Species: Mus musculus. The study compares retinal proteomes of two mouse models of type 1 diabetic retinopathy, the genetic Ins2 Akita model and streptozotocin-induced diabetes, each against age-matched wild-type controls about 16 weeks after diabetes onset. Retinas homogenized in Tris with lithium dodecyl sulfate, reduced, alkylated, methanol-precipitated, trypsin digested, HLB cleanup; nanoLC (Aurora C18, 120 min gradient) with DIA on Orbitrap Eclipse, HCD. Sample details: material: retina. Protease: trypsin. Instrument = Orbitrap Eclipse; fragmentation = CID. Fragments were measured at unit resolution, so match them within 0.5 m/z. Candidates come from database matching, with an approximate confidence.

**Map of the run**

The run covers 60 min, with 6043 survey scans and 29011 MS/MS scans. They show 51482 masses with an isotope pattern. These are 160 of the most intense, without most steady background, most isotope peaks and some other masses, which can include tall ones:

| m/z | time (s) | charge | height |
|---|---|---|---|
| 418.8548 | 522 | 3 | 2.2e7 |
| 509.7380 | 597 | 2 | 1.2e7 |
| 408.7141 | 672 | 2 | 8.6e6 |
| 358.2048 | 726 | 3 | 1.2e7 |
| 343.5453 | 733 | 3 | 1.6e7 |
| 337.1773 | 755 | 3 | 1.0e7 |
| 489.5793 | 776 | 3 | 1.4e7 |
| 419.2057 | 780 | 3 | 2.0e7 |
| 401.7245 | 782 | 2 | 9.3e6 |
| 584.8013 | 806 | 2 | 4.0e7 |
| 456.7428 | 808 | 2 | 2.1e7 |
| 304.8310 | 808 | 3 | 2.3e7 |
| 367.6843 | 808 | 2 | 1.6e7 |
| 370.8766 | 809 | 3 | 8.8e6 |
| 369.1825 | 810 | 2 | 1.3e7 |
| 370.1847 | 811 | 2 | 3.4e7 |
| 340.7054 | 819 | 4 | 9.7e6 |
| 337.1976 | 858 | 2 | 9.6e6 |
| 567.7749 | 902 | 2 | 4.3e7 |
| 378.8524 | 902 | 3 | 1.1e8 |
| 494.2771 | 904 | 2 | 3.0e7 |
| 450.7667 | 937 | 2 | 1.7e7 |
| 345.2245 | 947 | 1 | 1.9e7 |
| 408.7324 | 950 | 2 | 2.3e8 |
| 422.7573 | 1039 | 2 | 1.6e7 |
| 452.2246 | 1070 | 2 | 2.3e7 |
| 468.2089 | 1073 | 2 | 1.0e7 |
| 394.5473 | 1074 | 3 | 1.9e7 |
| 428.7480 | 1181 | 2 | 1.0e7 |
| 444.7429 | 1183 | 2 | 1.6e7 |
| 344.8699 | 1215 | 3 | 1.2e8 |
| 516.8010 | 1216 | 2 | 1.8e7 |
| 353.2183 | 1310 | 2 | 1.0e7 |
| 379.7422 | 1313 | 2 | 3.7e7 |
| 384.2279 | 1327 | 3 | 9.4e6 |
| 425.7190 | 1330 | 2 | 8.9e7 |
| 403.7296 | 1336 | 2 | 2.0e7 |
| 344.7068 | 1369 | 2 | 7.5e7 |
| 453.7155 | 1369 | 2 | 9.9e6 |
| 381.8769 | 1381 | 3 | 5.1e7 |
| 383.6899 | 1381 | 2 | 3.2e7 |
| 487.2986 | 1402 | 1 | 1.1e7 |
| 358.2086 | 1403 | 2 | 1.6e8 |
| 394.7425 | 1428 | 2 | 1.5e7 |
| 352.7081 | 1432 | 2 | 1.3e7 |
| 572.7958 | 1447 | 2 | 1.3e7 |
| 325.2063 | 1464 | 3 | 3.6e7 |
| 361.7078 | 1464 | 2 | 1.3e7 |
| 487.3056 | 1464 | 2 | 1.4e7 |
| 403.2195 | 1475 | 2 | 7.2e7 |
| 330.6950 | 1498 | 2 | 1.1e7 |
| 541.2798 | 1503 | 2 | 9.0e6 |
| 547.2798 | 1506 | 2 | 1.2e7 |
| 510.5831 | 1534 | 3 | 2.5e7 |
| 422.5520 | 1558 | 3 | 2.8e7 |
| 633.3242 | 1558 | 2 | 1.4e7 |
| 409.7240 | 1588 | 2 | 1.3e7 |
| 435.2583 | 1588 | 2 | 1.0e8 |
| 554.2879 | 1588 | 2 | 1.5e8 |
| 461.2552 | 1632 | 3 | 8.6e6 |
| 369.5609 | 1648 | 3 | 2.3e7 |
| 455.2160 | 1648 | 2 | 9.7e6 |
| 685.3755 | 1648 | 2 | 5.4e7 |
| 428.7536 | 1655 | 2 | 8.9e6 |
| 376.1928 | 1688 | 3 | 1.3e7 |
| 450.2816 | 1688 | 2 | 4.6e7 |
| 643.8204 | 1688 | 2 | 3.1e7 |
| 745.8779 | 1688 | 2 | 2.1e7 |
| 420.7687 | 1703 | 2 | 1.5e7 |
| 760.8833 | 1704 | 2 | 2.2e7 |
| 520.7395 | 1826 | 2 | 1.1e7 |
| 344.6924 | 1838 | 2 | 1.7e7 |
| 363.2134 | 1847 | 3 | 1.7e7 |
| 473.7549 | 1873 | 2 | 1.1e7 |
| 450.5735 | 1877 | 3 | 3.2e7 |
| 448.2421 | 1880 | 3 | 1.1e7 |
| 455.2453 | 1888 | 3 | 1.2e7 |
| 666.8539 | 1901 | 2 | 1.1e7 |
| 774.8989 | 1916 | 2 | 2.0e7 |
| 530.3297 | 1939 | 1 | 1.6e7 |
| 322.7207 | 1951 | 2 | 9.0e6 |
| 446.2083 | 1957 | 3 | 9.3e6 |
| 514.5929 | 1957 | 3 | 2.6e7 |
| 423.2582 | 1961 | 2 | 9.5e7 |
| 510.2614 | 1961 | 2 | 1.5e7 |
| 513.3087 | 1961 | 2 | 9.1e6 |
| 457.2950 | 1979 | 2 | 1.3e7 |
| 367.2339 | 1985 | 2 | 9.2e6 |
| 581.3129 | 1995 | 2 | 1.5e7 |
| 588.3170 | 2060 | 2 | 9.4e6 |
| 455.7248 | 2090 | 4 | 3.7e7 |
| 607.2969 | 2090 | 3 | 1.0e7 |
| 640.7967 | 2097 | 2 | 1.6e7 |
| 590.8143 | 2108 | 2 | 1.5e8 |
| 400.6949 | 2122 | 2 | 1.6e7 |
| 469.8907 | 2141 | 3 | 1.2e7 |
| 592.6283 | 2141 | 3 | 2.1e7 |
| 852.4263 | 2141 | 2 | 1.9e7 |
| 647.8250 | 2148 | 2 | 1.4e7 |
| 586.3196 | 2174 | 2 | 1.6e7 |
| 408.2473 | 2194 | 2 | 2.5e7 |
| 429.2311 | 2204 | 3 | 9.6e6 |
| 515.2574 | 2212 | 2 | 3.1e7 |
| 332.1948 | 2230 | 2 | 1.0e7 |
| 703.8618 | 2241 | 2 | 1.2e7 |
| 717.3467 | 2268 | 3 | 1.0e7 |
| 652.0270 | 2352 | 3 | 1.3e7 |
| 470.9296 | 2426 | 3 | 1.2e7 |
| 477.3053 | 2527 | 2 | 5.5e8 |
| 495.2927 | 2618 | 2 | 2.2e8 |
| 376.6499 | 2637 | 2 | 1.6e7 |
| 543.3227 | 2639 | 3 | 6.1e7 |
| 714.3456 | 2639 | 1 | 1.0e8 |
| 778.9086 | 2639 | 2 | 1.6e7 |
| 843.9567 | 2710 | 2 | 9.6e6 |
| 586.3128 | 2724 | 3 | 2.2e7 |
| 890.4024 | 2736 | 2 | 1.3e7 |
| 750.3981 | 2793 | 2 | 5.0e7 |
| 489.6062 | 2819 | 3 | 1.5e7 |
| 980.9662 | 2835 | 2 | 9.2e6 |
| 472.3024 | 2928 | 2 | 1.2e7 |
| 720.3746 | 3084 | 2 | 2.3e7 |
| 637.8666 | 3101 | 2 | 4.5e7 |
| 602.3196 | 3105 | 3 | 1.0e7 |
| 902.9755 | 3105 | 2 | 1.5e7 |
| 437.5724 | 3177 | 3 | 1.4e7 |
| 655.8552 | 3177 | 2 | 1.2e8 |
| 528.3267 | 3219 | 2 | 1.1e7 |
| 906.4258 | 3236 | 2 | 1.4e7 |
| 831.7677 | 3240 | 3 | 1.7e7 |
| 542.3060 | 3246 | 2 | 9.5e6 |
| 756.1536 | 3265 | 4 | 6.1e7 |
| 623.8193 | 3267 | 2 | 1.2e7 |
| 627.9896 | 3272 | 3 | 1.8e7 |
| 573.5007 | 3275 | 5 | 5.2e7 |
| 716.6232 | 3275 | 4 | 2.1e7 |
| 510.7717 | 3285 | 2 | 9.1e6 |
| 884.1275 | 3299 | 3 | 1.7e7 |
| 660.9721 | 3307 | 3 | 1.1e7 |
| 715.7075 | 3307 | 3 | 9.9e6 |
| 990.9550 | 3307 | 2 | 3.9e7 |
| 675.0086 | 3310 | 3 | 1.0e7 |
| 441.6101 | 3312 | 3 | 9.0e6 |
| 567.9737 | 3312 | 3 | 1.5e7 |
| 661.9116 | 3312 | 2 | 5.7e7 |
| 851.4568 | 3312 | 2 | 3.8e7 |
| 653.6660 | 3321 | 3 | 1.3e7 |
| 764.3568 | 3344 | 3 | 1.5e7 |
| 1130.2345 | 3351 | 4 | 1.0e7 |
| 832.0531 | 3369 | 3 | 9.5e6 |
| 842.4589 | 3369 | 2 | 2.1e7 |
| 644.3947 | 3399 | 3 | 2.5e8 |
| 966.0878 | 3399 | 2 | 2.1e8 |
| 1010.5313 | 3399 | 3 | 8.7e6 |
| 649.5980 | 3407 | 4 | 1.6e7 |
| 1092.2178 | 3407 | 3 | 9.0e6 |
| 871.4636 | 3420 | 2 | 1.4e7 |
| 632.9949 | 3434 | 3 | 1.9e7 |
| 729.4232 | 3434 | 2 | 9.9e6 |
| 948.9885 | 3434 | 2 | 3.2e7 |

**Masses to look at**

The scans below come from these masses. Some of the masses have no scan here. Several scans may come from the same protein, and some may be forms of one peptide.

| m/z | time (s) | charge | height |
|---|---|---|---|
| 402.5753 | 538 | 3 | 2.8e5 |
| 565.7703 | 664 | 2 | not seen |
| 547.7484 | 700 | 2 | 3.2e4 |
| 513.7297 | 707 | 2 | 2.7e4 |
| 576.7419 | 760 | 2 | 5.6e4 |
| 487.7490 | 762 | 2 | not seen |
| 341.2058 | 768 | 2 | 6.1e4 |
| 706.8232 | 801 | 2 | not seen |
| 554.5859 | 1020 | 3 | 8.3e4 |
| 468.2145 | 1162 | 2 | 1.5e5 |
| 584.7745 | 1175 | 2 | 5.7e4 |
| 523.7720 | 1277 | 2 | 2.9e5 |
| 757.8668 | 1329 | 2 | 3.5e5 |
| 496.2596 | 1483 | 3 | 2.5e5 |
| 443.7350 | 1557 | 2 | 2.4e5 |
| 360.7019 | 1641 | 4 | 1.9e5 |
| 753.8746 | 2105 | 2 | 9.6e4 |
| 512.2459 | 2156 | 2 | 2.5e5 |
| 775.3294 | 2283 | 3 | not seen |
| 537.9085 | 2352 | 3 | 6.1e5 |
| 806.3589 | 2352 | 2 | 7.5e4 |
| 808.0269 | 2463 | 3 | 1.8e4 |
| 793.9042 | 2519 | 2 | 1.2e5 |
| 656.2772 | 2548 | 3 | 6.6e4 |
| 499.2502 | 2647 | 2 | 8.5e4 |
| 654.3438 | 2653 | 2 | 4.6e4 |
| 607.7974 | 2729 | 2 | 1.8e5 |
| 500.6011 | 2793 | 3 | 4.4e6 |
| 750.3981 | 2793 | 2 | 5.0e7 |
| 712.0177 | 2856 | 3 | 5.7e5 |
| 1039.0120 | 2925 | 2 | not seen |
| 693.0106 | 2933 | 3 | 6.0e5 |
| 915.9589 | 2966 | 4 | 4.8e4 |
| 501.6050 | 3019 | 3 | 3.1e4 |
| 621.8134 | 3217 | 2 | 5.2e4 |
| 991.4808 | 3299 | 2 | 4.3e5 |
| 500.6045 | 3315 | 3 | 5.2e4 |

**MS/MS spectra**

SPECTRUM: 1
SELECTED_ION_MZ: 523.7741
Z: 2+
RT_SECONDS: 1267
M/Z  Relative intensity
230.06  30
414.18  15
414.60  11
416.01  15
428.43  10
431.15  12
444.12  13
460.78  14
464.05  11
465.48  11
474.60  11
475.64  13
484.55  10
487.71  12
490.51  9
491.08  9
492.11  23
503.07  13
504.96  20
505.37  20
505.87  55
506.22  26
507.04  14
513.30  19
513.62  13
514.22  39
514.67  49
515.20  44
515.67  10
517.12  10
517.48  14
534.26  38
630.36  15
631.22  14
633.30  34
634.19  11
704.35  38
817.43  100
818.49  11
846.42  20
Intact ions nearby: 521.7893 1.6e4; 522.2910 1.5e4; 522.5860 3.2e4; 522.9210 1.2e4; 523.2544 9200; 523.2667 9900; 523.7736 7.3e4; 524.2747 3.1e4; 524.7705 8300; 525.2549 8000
Proposed peptide: TQLAVCQQR (confidence 0.99)
Marked peaks:
ion	m/z
y7	817.43
parent-H2O++	514.67
y4	534.26
y6	704.35
y5	633.30
b2	230.06
b5	513.30
b4 or y3-NH3	414.18
y3	431.15
y5 isotope	634.19
y7 isotope	818.49

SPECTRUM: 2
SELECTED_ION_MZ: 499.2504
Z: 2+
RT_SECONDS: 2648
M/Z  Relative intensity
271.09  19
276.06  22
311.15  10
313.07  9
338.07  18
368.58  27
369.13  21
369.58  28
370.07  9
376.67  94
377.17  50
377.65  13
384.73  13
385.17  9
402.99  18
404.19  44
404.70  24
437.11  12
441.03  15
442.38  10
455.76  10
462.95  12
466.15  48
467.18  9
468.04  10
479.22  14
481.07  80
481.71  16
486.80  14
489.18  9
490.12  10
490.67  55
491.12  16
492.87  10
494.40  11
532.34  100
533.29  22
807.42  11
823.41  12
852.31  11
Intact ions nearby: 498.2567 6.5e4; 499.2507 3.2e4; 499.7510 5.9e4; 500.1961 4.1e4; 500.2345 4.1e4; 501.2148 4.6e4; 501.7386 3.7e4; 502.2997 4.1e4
Proposed peptide: SCFQPLFR (confidence 0.98)
Marked peaks:
ion	m/z
y4	532.34
parent-H2O++	490.67
b4	466.15
y6++	404.19
y4 isotope	533.29
b3	338.07
b7	823.41
y6	807.42
y7++	455.76
b4 isotope	467.18

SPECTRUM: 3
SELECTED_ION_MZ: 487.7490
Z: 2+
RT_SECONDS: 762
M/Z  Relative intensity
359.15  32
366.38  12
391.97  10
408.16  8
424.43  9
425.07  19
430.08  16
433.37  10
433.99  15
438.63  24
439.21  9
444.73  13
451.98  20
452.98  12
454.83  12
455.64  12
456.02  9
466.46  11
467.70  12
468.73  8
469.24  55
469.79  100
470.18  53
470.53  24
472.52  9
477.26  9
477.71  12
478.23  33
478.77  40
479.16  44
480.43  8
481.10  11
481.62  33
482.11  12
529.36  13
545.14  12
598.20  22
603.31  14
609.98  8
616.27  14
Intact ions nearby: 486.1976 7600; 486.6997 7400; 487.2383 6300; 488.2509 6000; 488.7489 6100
Proposed peptide: AAESSVAPSR (confidence 0.99)
Marked peaks:
ion	m/z
parent-H2O++	478.77
y3 or b4	359.15
y6 or b7	616.27
y5	529.36
b6	545.14

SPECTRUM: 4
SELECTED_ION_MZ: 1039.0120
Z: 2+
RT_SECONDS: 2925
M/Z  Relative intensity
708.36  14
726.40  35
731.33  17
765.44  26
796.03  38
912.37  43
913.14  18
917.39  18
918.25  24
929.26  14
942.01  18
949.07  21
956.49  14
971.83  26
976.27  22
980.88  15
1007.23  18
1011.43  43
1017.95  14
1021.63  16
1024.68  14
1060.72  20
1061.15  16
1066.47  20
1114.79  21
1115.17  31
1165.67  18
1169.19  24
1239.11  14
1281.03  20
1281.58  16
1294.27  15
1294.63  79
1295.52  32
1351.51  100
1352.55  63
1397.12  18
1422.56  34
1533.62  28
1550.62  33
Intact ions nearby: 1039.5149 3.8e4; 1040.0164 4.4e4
Proposed peptide: AGSVLVQAGPWVGYEQANCK (confidence 0.90)
Marked peaks:
ion	m/z
y12	1351.51
y11	1294.63
y12 isotope	1352.55
y9	1011.43
y8	912.37
b8	726.40
y13	1422.56
y14	1550.62
y11 isotope	1295.52
y14-NH3	1533.62
b9-H2O	765.44
b11	1066.47
b12	1165.67
b8-H2O	708.36

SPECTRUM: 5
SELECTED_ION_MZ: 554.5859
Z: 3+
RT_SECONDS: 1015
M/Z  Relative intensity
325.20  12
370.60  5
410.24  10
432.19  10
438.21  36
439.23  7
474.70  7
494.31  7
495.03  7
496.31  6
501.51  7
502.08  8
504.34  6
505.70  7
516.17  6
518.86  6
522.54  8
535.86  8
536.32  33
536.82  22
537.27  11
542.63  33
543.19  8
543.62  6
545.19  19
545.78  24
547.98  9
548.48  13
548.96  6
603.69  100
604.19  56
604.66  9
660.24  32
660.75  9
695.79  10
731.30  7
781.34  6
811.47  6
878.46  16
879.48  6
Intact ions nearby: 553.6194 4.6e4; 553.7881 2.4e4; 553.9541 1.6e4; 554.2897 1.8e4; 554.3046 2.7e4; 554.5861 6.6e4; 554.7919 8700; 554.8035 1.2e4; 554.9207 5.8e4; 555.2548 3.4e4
Proposed peptide: EAAALGSHGSCSSEVEK (confidence 0.90)
Marked peaks:
ion	m/z
y12++	603.69
b5-H2O	438.21
b12++	536.32
y13++	660.24
b4-H2O	325.20
y14++	695.79
b10-H2O++	432.19
y15++	731.30
b5-H2O isotope	439.23
y4	504.34
y7	781.34

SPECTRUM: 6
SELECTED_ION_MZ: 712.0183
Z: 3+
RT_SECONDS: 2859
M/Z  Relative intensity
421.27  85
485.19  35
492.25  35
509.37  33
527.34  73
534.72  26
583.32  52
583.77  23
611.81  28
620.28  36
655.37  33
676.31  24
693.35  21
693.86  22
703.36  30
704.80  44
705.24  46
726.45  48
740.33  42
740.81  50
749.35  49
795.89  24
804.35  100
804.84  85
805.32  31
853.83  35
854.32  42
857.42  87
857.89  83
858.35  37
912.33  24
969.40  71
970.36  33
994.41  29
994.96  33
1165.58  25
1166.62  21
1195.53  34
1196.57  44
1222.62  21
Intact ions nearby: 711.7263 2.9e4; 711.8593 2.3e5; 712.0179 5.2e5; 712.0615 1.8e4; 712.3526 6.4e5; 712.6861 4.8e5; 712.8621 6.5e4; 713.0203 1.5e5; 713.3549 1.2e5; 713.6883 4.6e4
Relative to scan 4, this peptide measures about 57.02 Da heavier. Recurring here: scan 4's b8 and b12. Moved by the same mass: scan 4's y8 to 969.40.
Proposed peptide: AGSVLVQAGPWVGYEQANC[Carbamidomethyl]K (confidence 0.99)
Marked peaks:
ion	m/z
y14++	804.35
b17++	857.42
y3	421.27
b6	527.34
y8	969.40
b12++	583.32
y13++	740.81
y6	749.35
b8	726.45
y12++	705.24
y15++	854.32
y5	620.28
y4	492.25
y8++	485.19
b7	655.37
b6-H2O	509.37
y8 isotope	970.36
b19++	994.96
b13++	611.81
y9++	534.72
b12	1165.58
y7	912.33
y11++	676.31
b14++	693.86
b13	1222.62
b12 isotope	1166.62

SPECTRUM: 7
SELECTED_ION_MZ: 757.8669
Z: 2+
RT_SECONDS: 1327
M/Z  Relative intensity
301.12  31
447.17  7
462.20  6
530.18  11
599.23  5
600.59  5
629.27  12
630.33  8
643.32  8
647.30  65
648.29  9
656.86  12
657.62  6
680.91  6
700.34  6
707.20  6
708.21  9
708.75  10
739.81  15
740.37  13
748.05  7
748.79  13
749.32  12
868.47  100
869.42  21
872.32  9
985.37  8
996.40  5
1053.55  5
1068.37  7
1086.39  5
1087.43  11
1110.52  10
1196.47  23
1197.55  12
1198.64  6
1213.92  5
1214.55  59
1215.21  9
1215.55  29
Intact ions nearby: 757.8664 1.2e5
Proposed peptide: MADSGGQPQLTQPGK (confidence 0.99)
Marked peaks:
ion	m/z
y8	868.47
b7	647.30
b12	1214.55
y3	301.12
b12-H2O	1196.47
y8 isotope	869.42
parent-H2O++	748.79
y13++	656.86
b7-H2O	629.27
y12	1197.55
y5	530.18
y11	1110.52
b7 isotope	648.29
b9	872.32
b10	985.37
y6	643.32
b11-H2O	1068.37
b5	462.20
y12 isotope	1198.64
y9	996.40
b11	1086.39
y10	1053.55
y12++	599.23

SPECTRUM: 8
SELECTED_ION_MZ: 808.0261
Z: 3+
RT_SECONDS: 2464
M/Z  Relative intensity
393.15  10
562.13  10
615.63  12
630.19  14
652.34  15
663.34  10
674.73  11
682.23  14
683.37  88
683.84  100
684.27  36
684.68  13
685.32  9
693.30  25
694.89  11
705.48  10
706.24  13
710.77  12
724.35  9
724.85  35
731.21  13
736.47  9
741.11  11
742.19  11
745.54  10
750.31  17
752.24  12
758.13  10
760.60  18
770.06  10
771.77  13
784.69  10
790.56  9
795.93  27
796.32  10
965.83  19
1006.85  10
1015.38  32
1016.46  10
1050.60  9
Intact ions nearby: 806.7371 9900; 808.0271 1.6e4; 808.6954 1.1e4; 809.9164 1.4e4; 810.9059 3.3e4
Proposed peptide: HTQESCETWGVNGETGTLVDMK (confidence 0.60)
Marked peaks:
ion	m/z
b19++	1015.38
b18++	965.83
b11++	630.19
y6	706.24
y3	393.15
y10	1050.60

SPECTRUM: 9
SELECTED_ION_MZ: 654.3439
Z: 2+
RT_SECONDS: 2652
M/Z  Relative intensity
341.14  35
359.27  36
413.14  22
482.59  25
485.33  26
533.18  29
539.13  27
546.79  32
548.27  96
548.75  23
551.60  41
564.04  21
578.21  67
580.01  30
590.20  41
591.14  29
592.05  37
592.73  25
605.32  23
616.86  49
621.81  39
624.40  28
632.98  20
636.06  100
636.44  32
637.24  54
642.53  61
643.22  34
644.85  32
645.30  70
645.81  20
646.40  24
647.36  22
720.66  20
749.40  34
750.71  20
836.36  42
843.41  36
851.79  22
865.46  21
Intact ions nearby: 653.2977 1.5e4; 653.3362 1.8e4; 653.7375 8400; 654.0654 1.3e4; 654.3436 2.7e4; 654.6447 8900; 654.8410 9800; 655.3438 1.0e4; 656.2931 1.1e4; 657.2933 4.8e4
Proposed peptide: LVQMSICSSLAR (confidence 0.99)
Marked peaks:
ion	m/z
y6	636.06
y10++	548.27
parent-H2O++	645.30
y8	836.36
y3	359.27
b3	341.14
y7	749.40
y5	533.18

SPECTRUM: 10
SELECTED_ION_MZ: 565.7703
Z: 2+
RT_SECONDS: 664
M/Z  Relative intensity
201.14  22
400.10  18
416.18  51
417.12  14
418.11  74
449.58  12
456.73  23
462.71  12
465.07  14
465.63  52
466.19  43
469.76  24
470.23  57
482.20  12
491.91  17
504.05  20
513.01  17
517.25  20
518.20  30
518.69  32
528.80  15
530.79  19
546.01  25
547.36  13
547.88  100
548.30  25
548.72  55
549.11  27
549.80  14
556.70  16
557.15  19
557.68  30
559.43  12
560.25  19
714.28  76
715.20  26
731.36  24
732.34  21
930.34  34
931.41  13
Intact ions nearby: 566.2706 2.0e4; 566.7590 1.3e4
Proposed peptide: AEAQEGEPTAK (confidence 0.90)
Marked peaks:
ion	m/z
y9++	465.63
y4	416.18
y9	930.34
y7	731.36
b2 or y2-NH3	201.14
b4	400.10
parent-H2O++	556.70
y4 isotope	417.12
y9 isotope	931.41

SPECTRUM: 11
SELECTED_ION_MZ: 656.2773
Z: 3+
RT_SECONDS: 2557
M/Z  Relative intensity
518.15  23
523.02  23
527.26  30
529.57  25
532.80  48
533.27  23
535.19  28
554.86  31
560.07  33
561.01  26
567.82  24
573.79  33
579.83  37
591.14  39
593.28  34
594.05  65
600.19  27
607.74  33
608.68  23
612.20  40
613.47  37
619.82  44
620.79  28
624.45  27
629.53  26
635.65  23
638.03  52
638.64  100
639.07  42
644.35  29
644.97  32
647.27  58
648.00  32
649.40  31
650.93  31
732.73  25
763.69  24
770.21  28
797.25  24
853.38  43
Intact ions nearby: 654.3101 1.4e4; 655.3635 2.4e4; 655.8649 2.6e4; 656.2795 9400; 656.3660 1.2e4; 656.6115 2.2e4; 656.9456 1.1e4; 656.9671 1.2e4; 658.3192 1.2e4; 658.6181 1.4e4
Proposed peptide: VMNPETM[Oxidation]NTSGHDFEEL (confidence 0.70) / VM[Oxidation]NPETMNTSGHDFEEL (confidence 0.20)
Positional isomers that this scan does not fully resolve.
Marked peaks for the leading candidate:
ion	m/z
y13++	763.69
y9++ or b9++	518.15

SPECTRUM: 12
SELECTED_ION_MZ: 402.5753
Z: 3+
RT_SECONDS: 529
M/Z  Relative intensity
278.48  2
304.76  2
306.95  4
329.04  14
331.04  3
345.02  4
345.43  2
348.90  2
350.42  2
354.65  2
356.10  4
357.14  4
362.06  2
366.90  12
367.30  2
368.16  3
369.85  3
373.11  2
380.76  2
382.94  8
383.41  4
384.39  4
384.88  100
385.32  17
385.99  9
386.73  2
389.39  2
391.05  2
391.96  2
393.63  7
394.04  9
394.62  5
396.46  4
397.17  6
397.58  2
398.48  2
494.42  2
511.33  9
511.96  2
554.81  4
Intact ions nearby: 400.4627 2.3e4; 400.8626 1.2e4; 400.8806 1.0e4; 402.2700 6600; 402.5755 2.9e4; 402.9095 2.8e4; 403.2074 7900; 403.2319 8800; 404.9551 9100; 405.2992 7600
Proposed peptide: RPTRVASYKK (confidence 0.50)
Marked peaks:
ion	m/z
b7++	384.88
b4	511.33

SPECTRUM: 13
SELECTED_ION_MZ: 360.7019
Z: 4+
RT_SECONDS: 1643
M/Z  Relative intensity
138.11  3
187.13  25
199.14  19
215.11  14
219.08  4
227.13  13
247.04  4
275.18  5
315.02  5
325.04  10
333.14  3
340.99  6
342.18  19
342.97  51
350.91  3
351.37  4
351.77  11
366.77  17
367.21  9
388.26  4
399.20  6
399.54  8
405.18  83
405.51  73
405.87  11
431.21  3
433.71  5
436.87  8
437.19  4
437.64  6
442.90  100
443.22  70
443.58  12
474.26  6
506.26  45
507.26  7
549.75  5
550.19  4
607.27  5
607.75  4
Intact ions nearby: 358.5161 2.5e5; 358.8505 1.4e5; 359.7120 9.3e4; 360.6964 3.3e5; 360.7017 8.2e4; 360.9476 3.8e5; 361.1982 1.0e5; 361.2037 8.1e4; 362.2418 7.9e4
Proposed peptide: NKVSEEHDILKK (confidence 0.99)
Marked peaks:
ion	m/z
y11+++	442.90
y8++	506.26
b3	342.18
a2 or b4++	215.11
b9+++	351.77
b3-NH3	325.04
y9+++	367.21
y2	275.18
y9++	549.75
y3	388.26

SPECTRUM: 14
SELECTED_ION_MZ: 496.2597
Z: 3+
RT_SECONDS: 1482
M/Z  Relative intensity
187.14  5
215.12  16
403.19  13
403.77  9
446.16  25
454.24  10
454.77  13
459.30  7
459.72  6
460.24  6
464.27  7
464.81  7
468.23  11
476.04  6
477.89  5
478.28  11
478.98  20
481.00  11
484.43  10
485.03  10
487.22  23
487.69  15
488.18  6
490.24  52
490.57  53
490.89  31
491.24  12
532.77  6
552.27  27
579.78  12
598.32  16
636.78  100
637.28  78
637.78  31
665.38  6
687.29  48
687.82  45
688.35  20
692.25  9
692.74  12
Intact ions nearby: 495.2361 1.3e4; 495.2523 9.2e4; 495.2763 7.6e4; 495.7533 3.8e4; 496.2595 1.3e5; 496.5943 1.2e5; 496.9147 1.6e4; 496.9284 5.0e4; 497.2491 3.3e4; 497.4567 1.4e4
Proposed peptide: LTDIHGNALQYNK (confidence 0.99)
Marked peaks:
ion	m/z
y11++	636.78
parent-H2O+++	490.57
y12++	687.29
y4	552.27
b2	215.12
y10++	579.78
b9++	468.23
y8++	454.24
b9-H2O++	459.30
y5	665.38
a2	187.14

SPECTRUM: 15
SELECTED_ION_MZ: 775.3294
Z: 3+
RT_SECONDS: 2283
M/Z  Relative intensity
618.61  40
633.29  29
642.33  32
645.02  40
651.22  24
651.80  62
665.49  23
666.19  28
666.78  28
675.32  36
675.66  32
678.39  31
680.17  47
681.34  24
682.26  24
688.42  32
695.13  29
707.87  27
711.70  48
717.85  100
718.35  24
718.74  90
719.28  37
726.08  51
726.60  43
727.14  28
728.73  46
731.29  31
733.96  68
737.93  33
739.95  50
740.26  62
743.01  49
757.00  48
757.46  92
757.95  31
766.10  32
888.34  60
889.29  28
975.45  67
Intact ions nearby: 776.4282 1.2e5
Proposed peptide: TENDENGQAENFSMDPQLER (confidence 0.90)
Marked peaks:
ion	m/z
y6	757.46
y8	975.45
b8 or y7	888.34
y12++ or b13++	719.28
b12++	675.32
y5	642.33

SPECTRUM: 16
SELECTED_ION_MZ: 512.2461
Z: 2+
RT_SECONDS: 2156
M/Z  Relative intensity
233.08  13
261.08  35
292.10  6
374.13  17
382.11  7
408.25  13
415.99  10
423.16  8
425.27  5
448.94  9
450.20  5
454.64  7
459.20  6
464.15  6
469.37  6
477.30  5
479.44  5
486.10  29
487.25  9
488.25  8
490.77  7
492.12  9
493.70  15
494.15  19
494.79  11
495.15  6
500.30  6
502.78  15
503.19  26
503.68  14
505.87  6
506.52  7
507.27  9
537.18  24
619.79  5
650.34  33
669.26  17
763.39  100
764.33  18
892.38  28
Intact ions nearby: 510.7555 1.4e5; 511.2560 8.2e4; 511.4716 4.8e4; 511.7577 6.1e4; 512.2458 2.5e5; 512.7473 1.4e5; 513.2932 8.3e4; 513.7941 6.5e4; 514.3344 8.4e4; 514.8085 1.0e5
Proposed peptide: MELLECASK (confidence 0.99)
Marked peaks:
ion	m/z
y7	763.39
b2	261.08
y6	650.34
y8	892.38
parent-H2O++	503.19
y5	537.18
y7 isotope	764.33
b3	374.13
y4	408.25
a2	233.08
y7++	382.11
a4	459.20
b4-H2O	469.37

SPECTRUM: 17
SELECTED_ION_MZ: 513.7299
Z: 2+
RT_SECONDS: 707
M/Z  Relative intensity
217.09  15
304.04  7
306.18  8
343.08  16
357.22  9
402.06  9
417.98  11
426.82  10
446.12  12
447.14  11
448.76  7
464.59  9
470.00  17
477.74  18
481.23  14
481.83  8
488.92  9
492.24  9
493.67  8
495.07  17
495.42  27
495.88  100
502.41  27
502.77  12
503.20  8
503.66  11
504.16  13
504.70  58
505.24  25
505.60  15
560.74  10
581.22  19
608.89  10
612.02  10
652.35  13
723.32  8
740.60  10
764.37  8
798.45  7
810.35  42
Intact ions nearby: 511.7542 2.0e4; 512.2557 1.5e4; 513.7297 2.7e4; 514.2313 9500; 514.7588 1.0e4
Proposed peptide: SESAASSTMR (confidence 0.99)
Marked peaks:
ion	m/z
parent-H2O++	504.70
y8	810.35
y5	581.22
b2	217.09
y6	652.35
b5	446.12
y7	723.32
y2	306.18
b3	304.04

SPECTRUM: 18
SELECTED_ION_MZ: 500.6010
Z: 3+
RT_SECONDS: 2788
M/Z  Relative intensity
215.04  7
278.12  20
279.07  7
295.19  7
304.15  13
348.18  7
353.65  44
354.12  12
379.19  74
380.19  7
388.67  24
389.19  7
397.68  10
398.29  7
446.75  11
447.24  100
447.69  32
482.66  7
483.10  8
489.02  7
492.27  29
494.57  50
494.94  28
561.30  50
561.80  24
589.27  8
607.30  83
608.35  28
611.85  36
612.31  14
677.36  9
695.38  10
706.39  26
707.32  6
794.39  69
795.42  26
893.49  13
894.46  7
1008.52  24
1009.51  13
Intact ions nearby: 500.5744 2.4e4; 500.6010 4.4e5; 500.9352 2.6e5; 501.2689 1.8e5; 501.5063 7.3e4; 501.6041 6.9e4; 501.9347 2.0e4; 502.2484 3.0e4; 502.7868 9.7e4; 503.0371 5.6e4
Proposed peptide: VPTPNVSVVDLTCR (confidence 0.99)
Marked peaks:
ion	m/z
y5	607.30
y3	379.19
b8	794.39
parent-H2O+++	494.57
b11++	561.30
y6++	353.65
b12++	611.85
b9++	447.69
y4	492.27
y6	706.39
b8 isotope	795.42
b8-H2O++	388.67
b10	1008.52
y2	278.12
y5++	304.15
b10 isotope	1009.51
b9	893.49
y8++	446.75
b8++	397.68
b7	695.38
b7-H2O	677.36
y5-H2O	589.27
b7++	348.18
y3 isotope	380.19
b9 isotope	894.46
y6 isotope	707.32

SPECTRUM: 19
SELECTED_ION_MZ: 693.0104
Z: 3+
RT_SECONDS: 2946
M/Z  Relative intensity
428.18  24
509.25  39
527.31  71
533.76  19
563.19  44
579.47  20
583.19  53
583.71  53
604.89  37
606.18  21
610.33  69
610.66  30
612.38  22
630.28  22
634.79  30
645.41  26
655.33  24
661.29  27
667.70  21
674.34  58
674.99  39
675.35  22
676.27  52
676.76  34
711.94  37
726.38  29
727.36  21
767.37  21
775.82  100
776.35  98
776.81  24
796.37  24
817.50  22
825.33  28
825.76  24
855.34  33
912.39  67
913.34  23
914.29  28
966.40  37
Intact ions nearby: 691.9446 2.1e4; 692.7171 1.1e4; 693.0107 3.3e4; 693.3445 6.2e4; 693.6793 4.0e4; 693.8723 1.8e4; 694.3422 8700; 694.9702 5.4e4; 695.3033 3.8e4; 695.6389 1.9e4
Compared with scan 6, this peptide measures about 57.02 Da lighter. Shared peaks include that scan's b6, b7, b8 and b12++. Shifted by that mass, divided by the ion's charge: scan 6's b19++ to 966.40, y5 to 563.19, y7 to 855.34, y8 to 912.39, y12++ to 676.27.
Proposed peptide: AGSVLVQAGPWVGYEQANCK (confidence 0.90)
Marked peaks:
ion	m/z
y14++	775.82
b6	527.31
y8	912.39
b12++	583.19
y12++	676.27
y5	563.19
b6-H2O	509.25
b19++	966.40
y13++	711.94
y7	855.34
b8	726.38
y15++	825.33
b18++	914.29
b5	428.18
b7	655.33
y8 isotope	913.34
b11++	533.76

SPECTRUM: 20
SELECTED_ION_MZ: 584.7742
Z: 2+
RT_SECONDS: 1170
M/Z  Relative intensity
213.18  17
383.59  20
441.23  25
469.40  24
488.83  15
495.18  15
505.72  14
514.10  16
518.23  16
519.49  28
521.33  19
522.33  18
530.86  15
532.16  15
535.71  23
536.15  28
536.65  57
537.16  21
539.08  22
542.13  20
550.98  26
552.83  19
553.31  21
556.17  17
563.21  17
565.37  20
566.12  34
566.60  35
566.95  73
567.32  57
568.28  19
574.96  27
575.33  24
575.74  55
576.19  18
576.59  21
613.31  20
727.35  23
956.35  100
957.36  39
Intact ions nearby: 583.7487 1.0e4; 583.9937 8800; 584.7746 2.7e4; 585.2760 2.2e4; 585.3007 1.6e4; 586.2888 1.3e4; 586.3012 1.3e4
Proposed peptide: IVNDNATYCR (confidence 0.99)
Marked peaks:
ion	m/z
y8	956.35
parent-H2O++	575.74
y8 isotope	957.36
y3	441.23
y6	727.35
y4	542.13
y5	613.31
b2	213.18
b5	556.17

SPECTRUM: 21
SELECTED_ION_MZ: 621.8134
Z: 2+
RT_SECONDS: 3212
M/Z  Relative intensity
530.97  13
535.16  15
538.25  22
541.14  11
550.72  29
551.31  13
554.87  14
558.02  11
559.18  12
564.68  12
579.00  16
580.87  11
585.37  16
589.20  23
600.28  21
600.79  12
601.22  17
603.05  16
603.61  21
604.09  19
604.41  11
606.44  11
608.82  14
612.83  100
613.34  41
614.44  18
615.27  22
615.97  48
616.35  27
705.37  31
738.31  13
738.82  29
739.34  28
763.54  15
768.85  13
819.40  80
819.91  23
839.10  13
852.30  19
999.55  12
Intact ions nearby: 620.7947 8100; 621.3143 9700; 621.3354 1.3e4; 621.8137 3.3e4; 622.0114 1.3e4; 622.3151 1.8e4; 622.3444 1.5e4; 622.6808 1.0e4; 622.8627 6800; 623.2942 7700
Proposed peptide: AATFFGCIGIDK (confidence 0.60)
Marked peaks:
ion	m/z
parent-H2O++	612.83
y7	705.37
b5	538.25
y8	852.30
y9	999.55

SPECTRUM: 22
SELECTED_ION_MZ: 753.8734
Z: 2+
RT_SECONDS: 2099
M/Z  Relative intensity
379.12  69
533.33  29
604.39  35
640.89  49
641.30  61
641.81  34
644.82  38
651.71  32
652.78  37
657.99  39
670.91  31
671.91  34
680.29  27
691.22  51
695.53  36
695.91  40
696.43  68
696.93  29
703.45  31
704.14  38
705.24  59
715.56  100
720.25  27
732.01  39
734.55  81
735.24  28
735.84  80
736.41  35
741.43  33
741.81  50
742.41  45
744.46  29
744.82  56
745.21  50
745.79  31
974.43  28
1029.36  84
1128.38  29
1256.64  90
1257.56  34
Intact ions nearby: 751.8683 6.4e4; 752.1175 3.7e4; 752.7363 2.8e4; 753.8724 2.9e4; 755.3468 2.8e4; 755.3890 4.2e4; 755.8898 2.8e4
Proposed peptide: LHQVYFDAPSCVK (confidence 0.99)
Marked peaks:
ion	m/z
y11	1256.64
y9	1029.36
b3	379.12
b5	641.30
parent-H2O++	744.82
y6	604.39
y11 isotope	1257.56
y5	533.33
y10	1128.38
b8	974.43

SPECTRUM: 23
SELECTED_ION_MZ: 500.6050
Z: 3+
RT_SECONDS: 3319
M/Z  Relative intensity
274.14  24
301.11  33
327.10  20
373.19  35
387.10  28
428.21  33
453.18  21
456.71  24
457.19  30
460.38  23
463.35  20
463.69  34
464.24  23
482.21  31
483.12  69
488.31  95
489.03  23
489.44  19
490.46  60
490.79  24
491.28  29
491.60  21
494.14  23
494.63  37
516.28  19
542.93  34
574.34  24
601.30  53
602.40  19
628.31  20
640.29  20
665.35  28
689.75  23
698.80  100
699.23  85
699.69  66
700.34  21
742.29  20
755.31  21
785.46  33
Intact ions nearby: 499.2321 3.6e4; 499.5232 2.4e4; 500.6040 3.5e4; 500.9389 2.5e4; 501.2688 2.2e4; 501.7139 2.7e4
Proposed peptide: GLQAVMAALANGEVR (confidence 0.90)
Marked peaks:
ion	m/z
y12++	601.30
parent-H2O+++	494.63
b10++	463.69
b9++	428.21
y13++	665.35
y5	574.34
y2	274.14
y4	460.38
b8	742.29
y6-NH3	628.31
y10++	516.28

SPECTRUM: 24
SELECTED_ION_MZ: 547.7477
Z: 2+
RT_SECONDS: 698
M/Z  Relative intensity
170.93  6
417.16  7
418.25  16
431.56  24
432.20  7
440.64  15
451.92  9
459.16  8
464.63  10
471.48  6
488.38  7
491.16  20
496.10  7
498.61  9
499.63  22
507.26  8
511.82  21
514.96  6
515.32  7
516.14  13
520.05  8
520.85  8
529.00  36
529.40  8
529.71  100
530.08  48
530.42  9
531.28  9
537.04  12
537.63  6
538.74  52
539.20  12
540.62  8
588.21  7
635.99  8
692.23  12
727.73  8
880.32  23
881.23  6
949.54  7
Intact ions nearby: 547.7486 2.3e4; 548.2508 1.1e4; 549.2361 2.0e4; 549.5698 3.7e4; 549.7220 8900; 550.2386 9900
Proposed peptide: LTSTGQCNDR (confidence 0.65)
Marked peaks:
ion	m/z
parent-H2O++	538.74
y8	880.32
y9++	491.16
y8++	440.64
y6	692.23
y4	507.26
b6	588.21
y8 isotope	881.23

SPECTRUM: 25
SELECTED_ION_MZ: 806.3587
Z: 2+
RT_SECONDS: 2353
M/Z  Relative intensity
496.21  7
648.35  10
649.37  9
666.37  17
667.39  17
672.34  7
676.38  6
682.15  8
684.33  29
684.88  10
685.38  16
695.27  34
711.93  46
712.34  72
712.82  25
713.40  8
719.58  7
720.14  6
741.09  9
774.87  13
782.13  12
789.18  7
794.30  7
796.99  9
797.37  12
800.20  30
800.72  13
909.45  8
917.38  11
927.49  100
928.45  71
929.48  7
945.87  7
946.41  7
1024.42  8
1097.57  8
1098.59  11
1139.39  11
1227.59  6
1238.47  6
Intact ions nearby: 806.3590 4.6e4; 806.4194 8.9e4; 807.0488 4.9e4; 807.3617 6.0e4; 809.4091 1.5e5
Proposed peptide: MEIVDDDVPSFHAH (confidence 0.99)
Marked peaks:
ion	m/z
y6	695.27
b7-H2O	800.20
y12-H2O++	667.39
parent-H2O++	797.37
b8	917.38
y10	1139.39
y13++	741.09
y9	1024.42
y8	909.45
y7	794.30
y12++	676.38
y11	1238.47

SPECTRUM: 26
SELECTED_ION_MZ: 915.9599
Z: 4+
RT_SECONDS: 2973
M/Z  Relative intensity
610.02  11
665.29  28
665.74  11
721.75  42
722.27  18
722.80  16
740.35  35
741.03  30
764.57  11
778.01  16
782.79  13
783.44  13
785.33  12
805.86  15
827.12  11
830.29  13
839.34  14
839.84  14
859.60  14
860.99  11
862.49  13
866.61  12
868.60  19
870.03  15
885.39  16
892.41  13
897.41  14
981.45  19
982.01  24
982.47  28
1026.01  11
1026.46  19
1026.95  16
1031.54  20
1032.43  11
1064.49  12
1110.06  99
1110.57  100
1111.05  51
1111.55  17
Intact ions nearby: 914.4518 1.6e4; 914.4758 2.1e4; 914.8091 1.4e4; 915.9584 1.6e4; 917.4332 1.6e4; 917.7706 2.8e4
Proposed peptide: EEEEEKEPEAELPAPPQVSVEVALPPPVEHEVK (confidence 0.60)
Marked peaks:
ion	m/z
y21++	1110.57
b12++	721.75
y6	740.35
b8-H2O	982.47
b11++	665.29
y9	1031.54
b7-H2O	885.39
b14++	805.86
y19++	1026.01
y9 isotope	1032.43

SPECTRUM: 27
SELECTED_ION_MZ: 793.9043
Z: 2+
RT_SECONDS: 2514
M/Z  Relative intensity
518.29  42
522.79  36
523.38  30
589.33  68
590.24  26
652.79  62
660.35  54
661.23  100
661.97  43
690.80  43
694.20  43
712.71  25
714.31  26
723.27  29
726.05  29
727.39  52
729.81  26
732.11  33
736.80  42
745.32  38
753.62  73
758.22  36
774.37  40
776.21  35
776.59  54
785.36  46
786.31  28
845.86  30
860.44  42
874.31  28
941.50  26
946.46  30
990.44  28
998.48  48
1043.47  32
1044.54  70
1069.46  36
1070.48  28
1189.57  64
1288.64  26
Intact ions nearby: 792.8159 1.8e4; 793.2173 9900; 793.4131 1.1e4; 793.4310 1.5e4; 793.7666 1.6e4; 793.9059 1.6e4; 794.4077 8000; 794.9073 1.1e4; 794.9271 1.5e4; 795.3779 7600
Proposed peptide: EAVVQAEEAAAEITR (confidence 0.90)
Marked peaks:
ion	m/z
y5	589.33
y6	660.35
b7	727.39
b10	998.48
y8	860.44
y4	518.29
b11	1069.46
b11 isotope	1070.48
y7-NH3	714.31
y14++	729.81
y5 isotope	590.24

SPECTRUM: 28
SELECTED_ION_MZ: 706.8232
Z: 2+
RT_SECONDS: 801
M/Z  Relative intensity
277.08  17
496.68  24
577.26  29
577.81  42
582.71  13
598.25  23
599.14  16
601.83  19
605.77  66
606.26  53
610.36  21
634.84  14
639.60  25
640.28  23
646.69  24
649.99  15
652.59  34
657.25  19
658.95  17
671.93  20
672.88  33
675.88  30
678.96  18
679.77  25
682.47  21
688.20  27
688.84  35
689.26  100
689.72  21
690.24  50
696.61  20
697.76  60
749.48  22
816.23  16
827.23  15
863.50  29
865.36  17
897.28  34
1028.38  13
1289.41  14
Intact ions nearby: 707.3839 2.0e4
Proposed peptide: TTGPPSDQQDNPR (confidence 0.60)
Marked peaks:
ion	m/z
y11++	605.77
parent-H2O++	697.76
y10++	577.26

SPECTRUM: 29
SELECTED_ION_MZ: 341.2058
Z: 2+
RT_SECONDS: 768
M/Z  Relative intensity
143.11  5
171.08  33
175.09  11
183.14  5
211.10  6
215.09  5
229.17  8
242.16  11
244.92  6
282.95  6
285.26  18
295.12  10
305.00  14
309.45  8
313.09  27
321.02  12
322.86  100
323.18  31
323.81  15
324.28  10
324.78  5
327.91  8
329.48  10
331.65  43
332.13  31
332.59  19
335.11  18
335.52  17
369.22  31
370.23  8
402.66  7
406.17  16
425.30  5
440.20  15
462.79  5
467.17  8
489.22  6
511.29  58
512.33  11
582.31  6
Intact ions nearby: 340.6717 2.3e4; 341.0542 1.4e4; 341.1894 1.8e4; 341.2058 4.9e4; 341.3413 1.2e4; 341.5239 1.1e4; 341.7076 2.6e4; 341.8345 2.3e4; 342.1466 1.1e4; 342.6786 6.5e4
Proposed peptide: VAAAPPR (confidence 0.99)
Marked peaks:
ion	m/z
y5	511.29
b2	171.08
parent-H2O++	332.13
y3	369.22
b4	313.09
y4	440.20
y1	175.09
y5 isotope	512.33
b3	242.16
b4-H2O	295.12
y3 isotope	370.23
y6	582.31
b6-H2O	489.22
a2	143.11

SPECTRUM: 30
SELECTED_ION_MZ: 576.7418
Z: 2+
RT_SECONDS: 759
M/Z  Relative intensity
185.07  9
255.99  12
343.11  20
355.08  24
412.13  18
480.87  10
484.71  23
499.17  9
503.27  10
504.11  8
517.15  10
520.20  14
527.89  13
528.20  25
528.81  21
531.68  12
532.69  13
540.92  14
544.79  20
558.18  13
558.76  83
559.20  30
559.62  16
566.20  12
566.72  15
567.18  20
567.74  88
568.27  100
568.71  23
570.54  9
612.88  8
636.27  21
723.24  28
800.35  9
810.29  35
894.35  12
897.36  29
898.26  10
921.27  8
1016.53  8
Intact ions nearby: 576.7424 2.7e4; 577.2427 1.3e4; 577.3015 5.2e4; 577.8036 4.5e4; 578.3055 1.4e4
Proposed peptide: [Acetyl]-AAASSSDSDSGR (confidence 0.99)
Marked peaks:
ion	m/z
parent-H2O++	567.74
y8	810.29
y9	897.36
y7	723.24
y10++	484.71
y6	636.27
b4	343.11
b5-H2O	412.13
y11++	520.20
b3	255.99
y5-H2O	503.27
y9 isotope	898.26
b6	517.15
b2	185.07
b6-H2O	499.17
b10	921.27

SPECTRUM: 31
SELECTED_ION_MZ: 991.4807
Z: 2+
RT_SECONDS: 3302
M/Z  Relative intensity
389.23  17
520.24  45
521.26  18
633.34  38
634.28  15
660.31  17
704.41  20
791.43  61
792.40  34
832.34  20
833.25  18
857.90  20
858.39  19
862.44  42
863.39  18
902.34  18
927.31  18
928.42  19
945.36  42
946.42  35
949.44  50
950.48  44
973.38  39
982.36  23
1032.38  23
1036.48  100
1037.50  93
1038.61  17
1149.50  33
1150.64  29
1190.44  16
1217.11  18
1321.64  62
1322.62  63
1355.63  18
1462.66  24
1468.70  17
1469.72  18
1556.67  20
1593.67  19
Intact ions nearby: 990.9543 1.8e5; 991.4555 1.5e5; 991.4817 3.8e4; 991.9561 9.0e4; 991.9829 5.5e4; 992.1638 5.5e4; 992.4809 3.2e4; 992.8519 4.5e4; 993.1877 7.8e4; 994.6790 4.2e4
Proposed peptide: C[Carbamidomethyl]YKSRHLSSQSLLDC[Carbamidomethyl]K (confidence 0.80)
Marked peaks:
ion	m/z
y9	1037.50
y8	950.48
b7	945.36
parent-H2O++	982.36
b8	1032.38
b6	832.34
b7-NH3	928.42
b7-H2O	927.31
y9 isotope	1038.61

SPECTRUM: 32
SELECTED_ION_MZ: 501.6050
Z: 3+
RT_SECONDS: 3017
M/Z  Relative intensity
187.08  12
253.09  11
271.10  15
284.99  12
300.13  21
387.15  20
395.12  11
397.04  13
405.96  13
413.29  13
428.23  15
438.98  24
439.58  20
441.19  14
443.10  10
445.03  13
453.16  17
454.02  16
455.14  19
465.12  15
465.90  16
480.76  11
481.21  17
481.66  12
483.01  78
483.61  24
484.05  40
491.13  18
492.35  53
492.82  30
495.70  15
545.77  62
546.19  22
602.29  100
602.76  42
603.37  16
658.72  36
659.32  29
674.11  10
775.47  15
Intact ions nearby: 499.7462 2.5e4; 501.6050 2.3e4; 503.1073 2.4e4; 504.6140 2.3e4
Proposed peptide: WLPFLSVDQLER (confidence 0.90)
Marked peaks:
ion	m/z
y10++	602.29
y11++	658.72
b2	300.13
parent-H2O+++	495.70
b3	397.04

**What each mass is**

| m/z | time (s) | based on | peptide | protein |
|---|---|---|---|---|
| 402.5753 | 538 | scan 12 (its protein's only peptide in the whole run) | RPTRVASYKK (uncertain) | Gucy2c, if the peptide is right (rests on one peptide) |
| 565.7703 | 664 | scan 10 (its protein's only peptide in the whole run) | AEAQEGEPTAK | Ppie (rests on one peptide) |
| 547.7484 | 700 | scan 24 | LTSTGQCNDR (uncertain) | Fbn1, if the peptide is right |
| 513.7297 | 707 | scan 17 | SESAASSTMR | Terf2 |
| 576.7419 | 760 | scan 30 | [Acetyl]-AAASSSDSDSGR | Bbs1 |
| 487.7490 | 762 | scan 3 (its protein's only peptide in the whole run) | AAESSVAPSR | Mrps35 (rests on one peptide) |
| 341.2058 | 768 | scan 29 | VAAAPPR | Cdc42ep4 |
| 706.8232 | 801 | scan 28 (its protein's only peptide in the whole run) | TTGPPSDQQDNPR (uncertain) | Cyb5d2, if the peptide is right (rests on one peptide) |
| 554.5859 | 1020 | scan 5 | EAAALGSHGSCSSEVEK | Atp6v1g1 |
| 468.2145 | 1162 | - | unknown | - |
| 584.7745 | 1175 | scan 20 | IVNDNATYCR | Nop56 |
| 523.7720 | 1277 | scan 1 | TQLAVCQQR | Fkbp4 |
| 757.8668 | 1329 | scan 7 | MADSGGQPQLTQPGK | Ndrg2 |
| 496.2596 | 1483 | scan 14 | LTDIHGNALQYNK | Bpnt1 |
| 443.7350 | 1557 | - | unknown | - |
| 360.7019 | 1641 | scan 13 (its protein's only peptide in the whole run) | NKVSEEHDILKK | Hcls1 (rests on one peptide) |
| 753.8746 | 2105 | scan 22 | LHQVYFDAPSCVK | Syp |
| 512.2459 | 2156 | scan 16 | MELLECASK | Rs1 |
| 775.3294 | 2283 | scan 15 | TENDENGQAENFSMDPQLER | Dnm3 |
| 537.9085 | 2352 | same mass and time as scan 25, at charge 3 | MEIVDDDVPSFHAH | Crybb2 |
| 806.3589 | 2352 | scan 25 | MEIVDDDVPSFHAH | Crybb2 |
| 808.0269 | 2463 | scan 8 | HTQESCETWGVNGETGTLVDMK (uncertain) | Cct3, if the peptide is right |
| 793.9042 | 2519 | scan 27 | EAVVQAEEAAAEITR | Nop56 |
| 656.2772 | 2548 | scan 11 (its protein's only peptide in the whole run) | VMNPETM[Oxidation]NTSGHDFEEL (site uncertain) | Serpini1 (rests on one peptide) |
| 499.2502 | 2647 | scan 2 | SCFQPLFR | Ndrg2 |
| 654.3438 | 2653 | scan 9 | LVQMSICSSLAR | Bpnt1 |
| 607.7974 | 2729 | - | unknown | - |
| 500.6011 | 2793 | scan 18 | VPTPNVSVVDLTCR | Gapdh (or a close relative) |
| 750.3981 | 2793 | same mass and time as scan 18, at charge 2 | VPTPNVSVVDLTCR | Gapdh (or a close relative) |
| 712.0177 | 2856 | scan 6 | AGSVLVQAGPWVGYEQANC[Carbamidomethyl]K | Crybb2 |
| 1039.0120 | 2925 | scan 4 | AGSVLVQAGPWVGYEQANCK | Crybb2 |
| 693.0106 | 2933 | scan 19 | AGSVLVQAGPWVGYEQANCK | Crybb2 |
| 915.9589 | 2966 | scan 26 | EEEEEKEPEAELPAPPQVSVEVALPPPVEHEVK (uncertain) | Acin1, if the peptide is right |
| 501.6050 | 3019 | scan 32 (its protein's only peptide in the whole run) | WLPFLSVDQLER | Ccr1 (rests on one peptide) |
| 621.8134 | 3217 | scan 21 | AATFFGCIGIDK (uncertain) | Adk, if the peptide is right |
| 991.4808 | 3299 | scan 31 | C[Carbamidomethyl]YKSRHLSSQSLLDC[Carbamidomethyl]K (uncertain) | - |
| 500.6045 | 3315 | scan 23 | GLQAVMAALANGEVR | Bbs1 |

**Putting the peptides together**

- Scans 2 and 7: 2 peptides of Protein NDRG2 (Ndrg2, Q9QYG0). These scans cover residues 77-84 and 288-302 of its 371 residues.
- Scans 4, 6, 19 and 25: 2 peptides of Beta-crystallin B2 (Crybb2, P62696). These scans cover residues 49-68 and 122-135 of its 205 residues.
- Scans 9 and 14: 2 peptides of 3'(2'),5'-bisphosphate nucleotidase 1 (Bpnt1, Q9Z0S1). These scans cover residues 53-64 and 262-274 of its 308 residues.
- Scans 20 and 27: 2 peptides of Nucleolar protein 56 (Nop56, Q9D6Z1). These scans cover residues 203-212 and 423-437 of its 580 residues.
- Scans 23 and 30: 2 peptides of BBSome complex member BBS1 (Bbs1, Q3V3N7). These scans cover residues 2-13 and 342-356 of its 593 residues.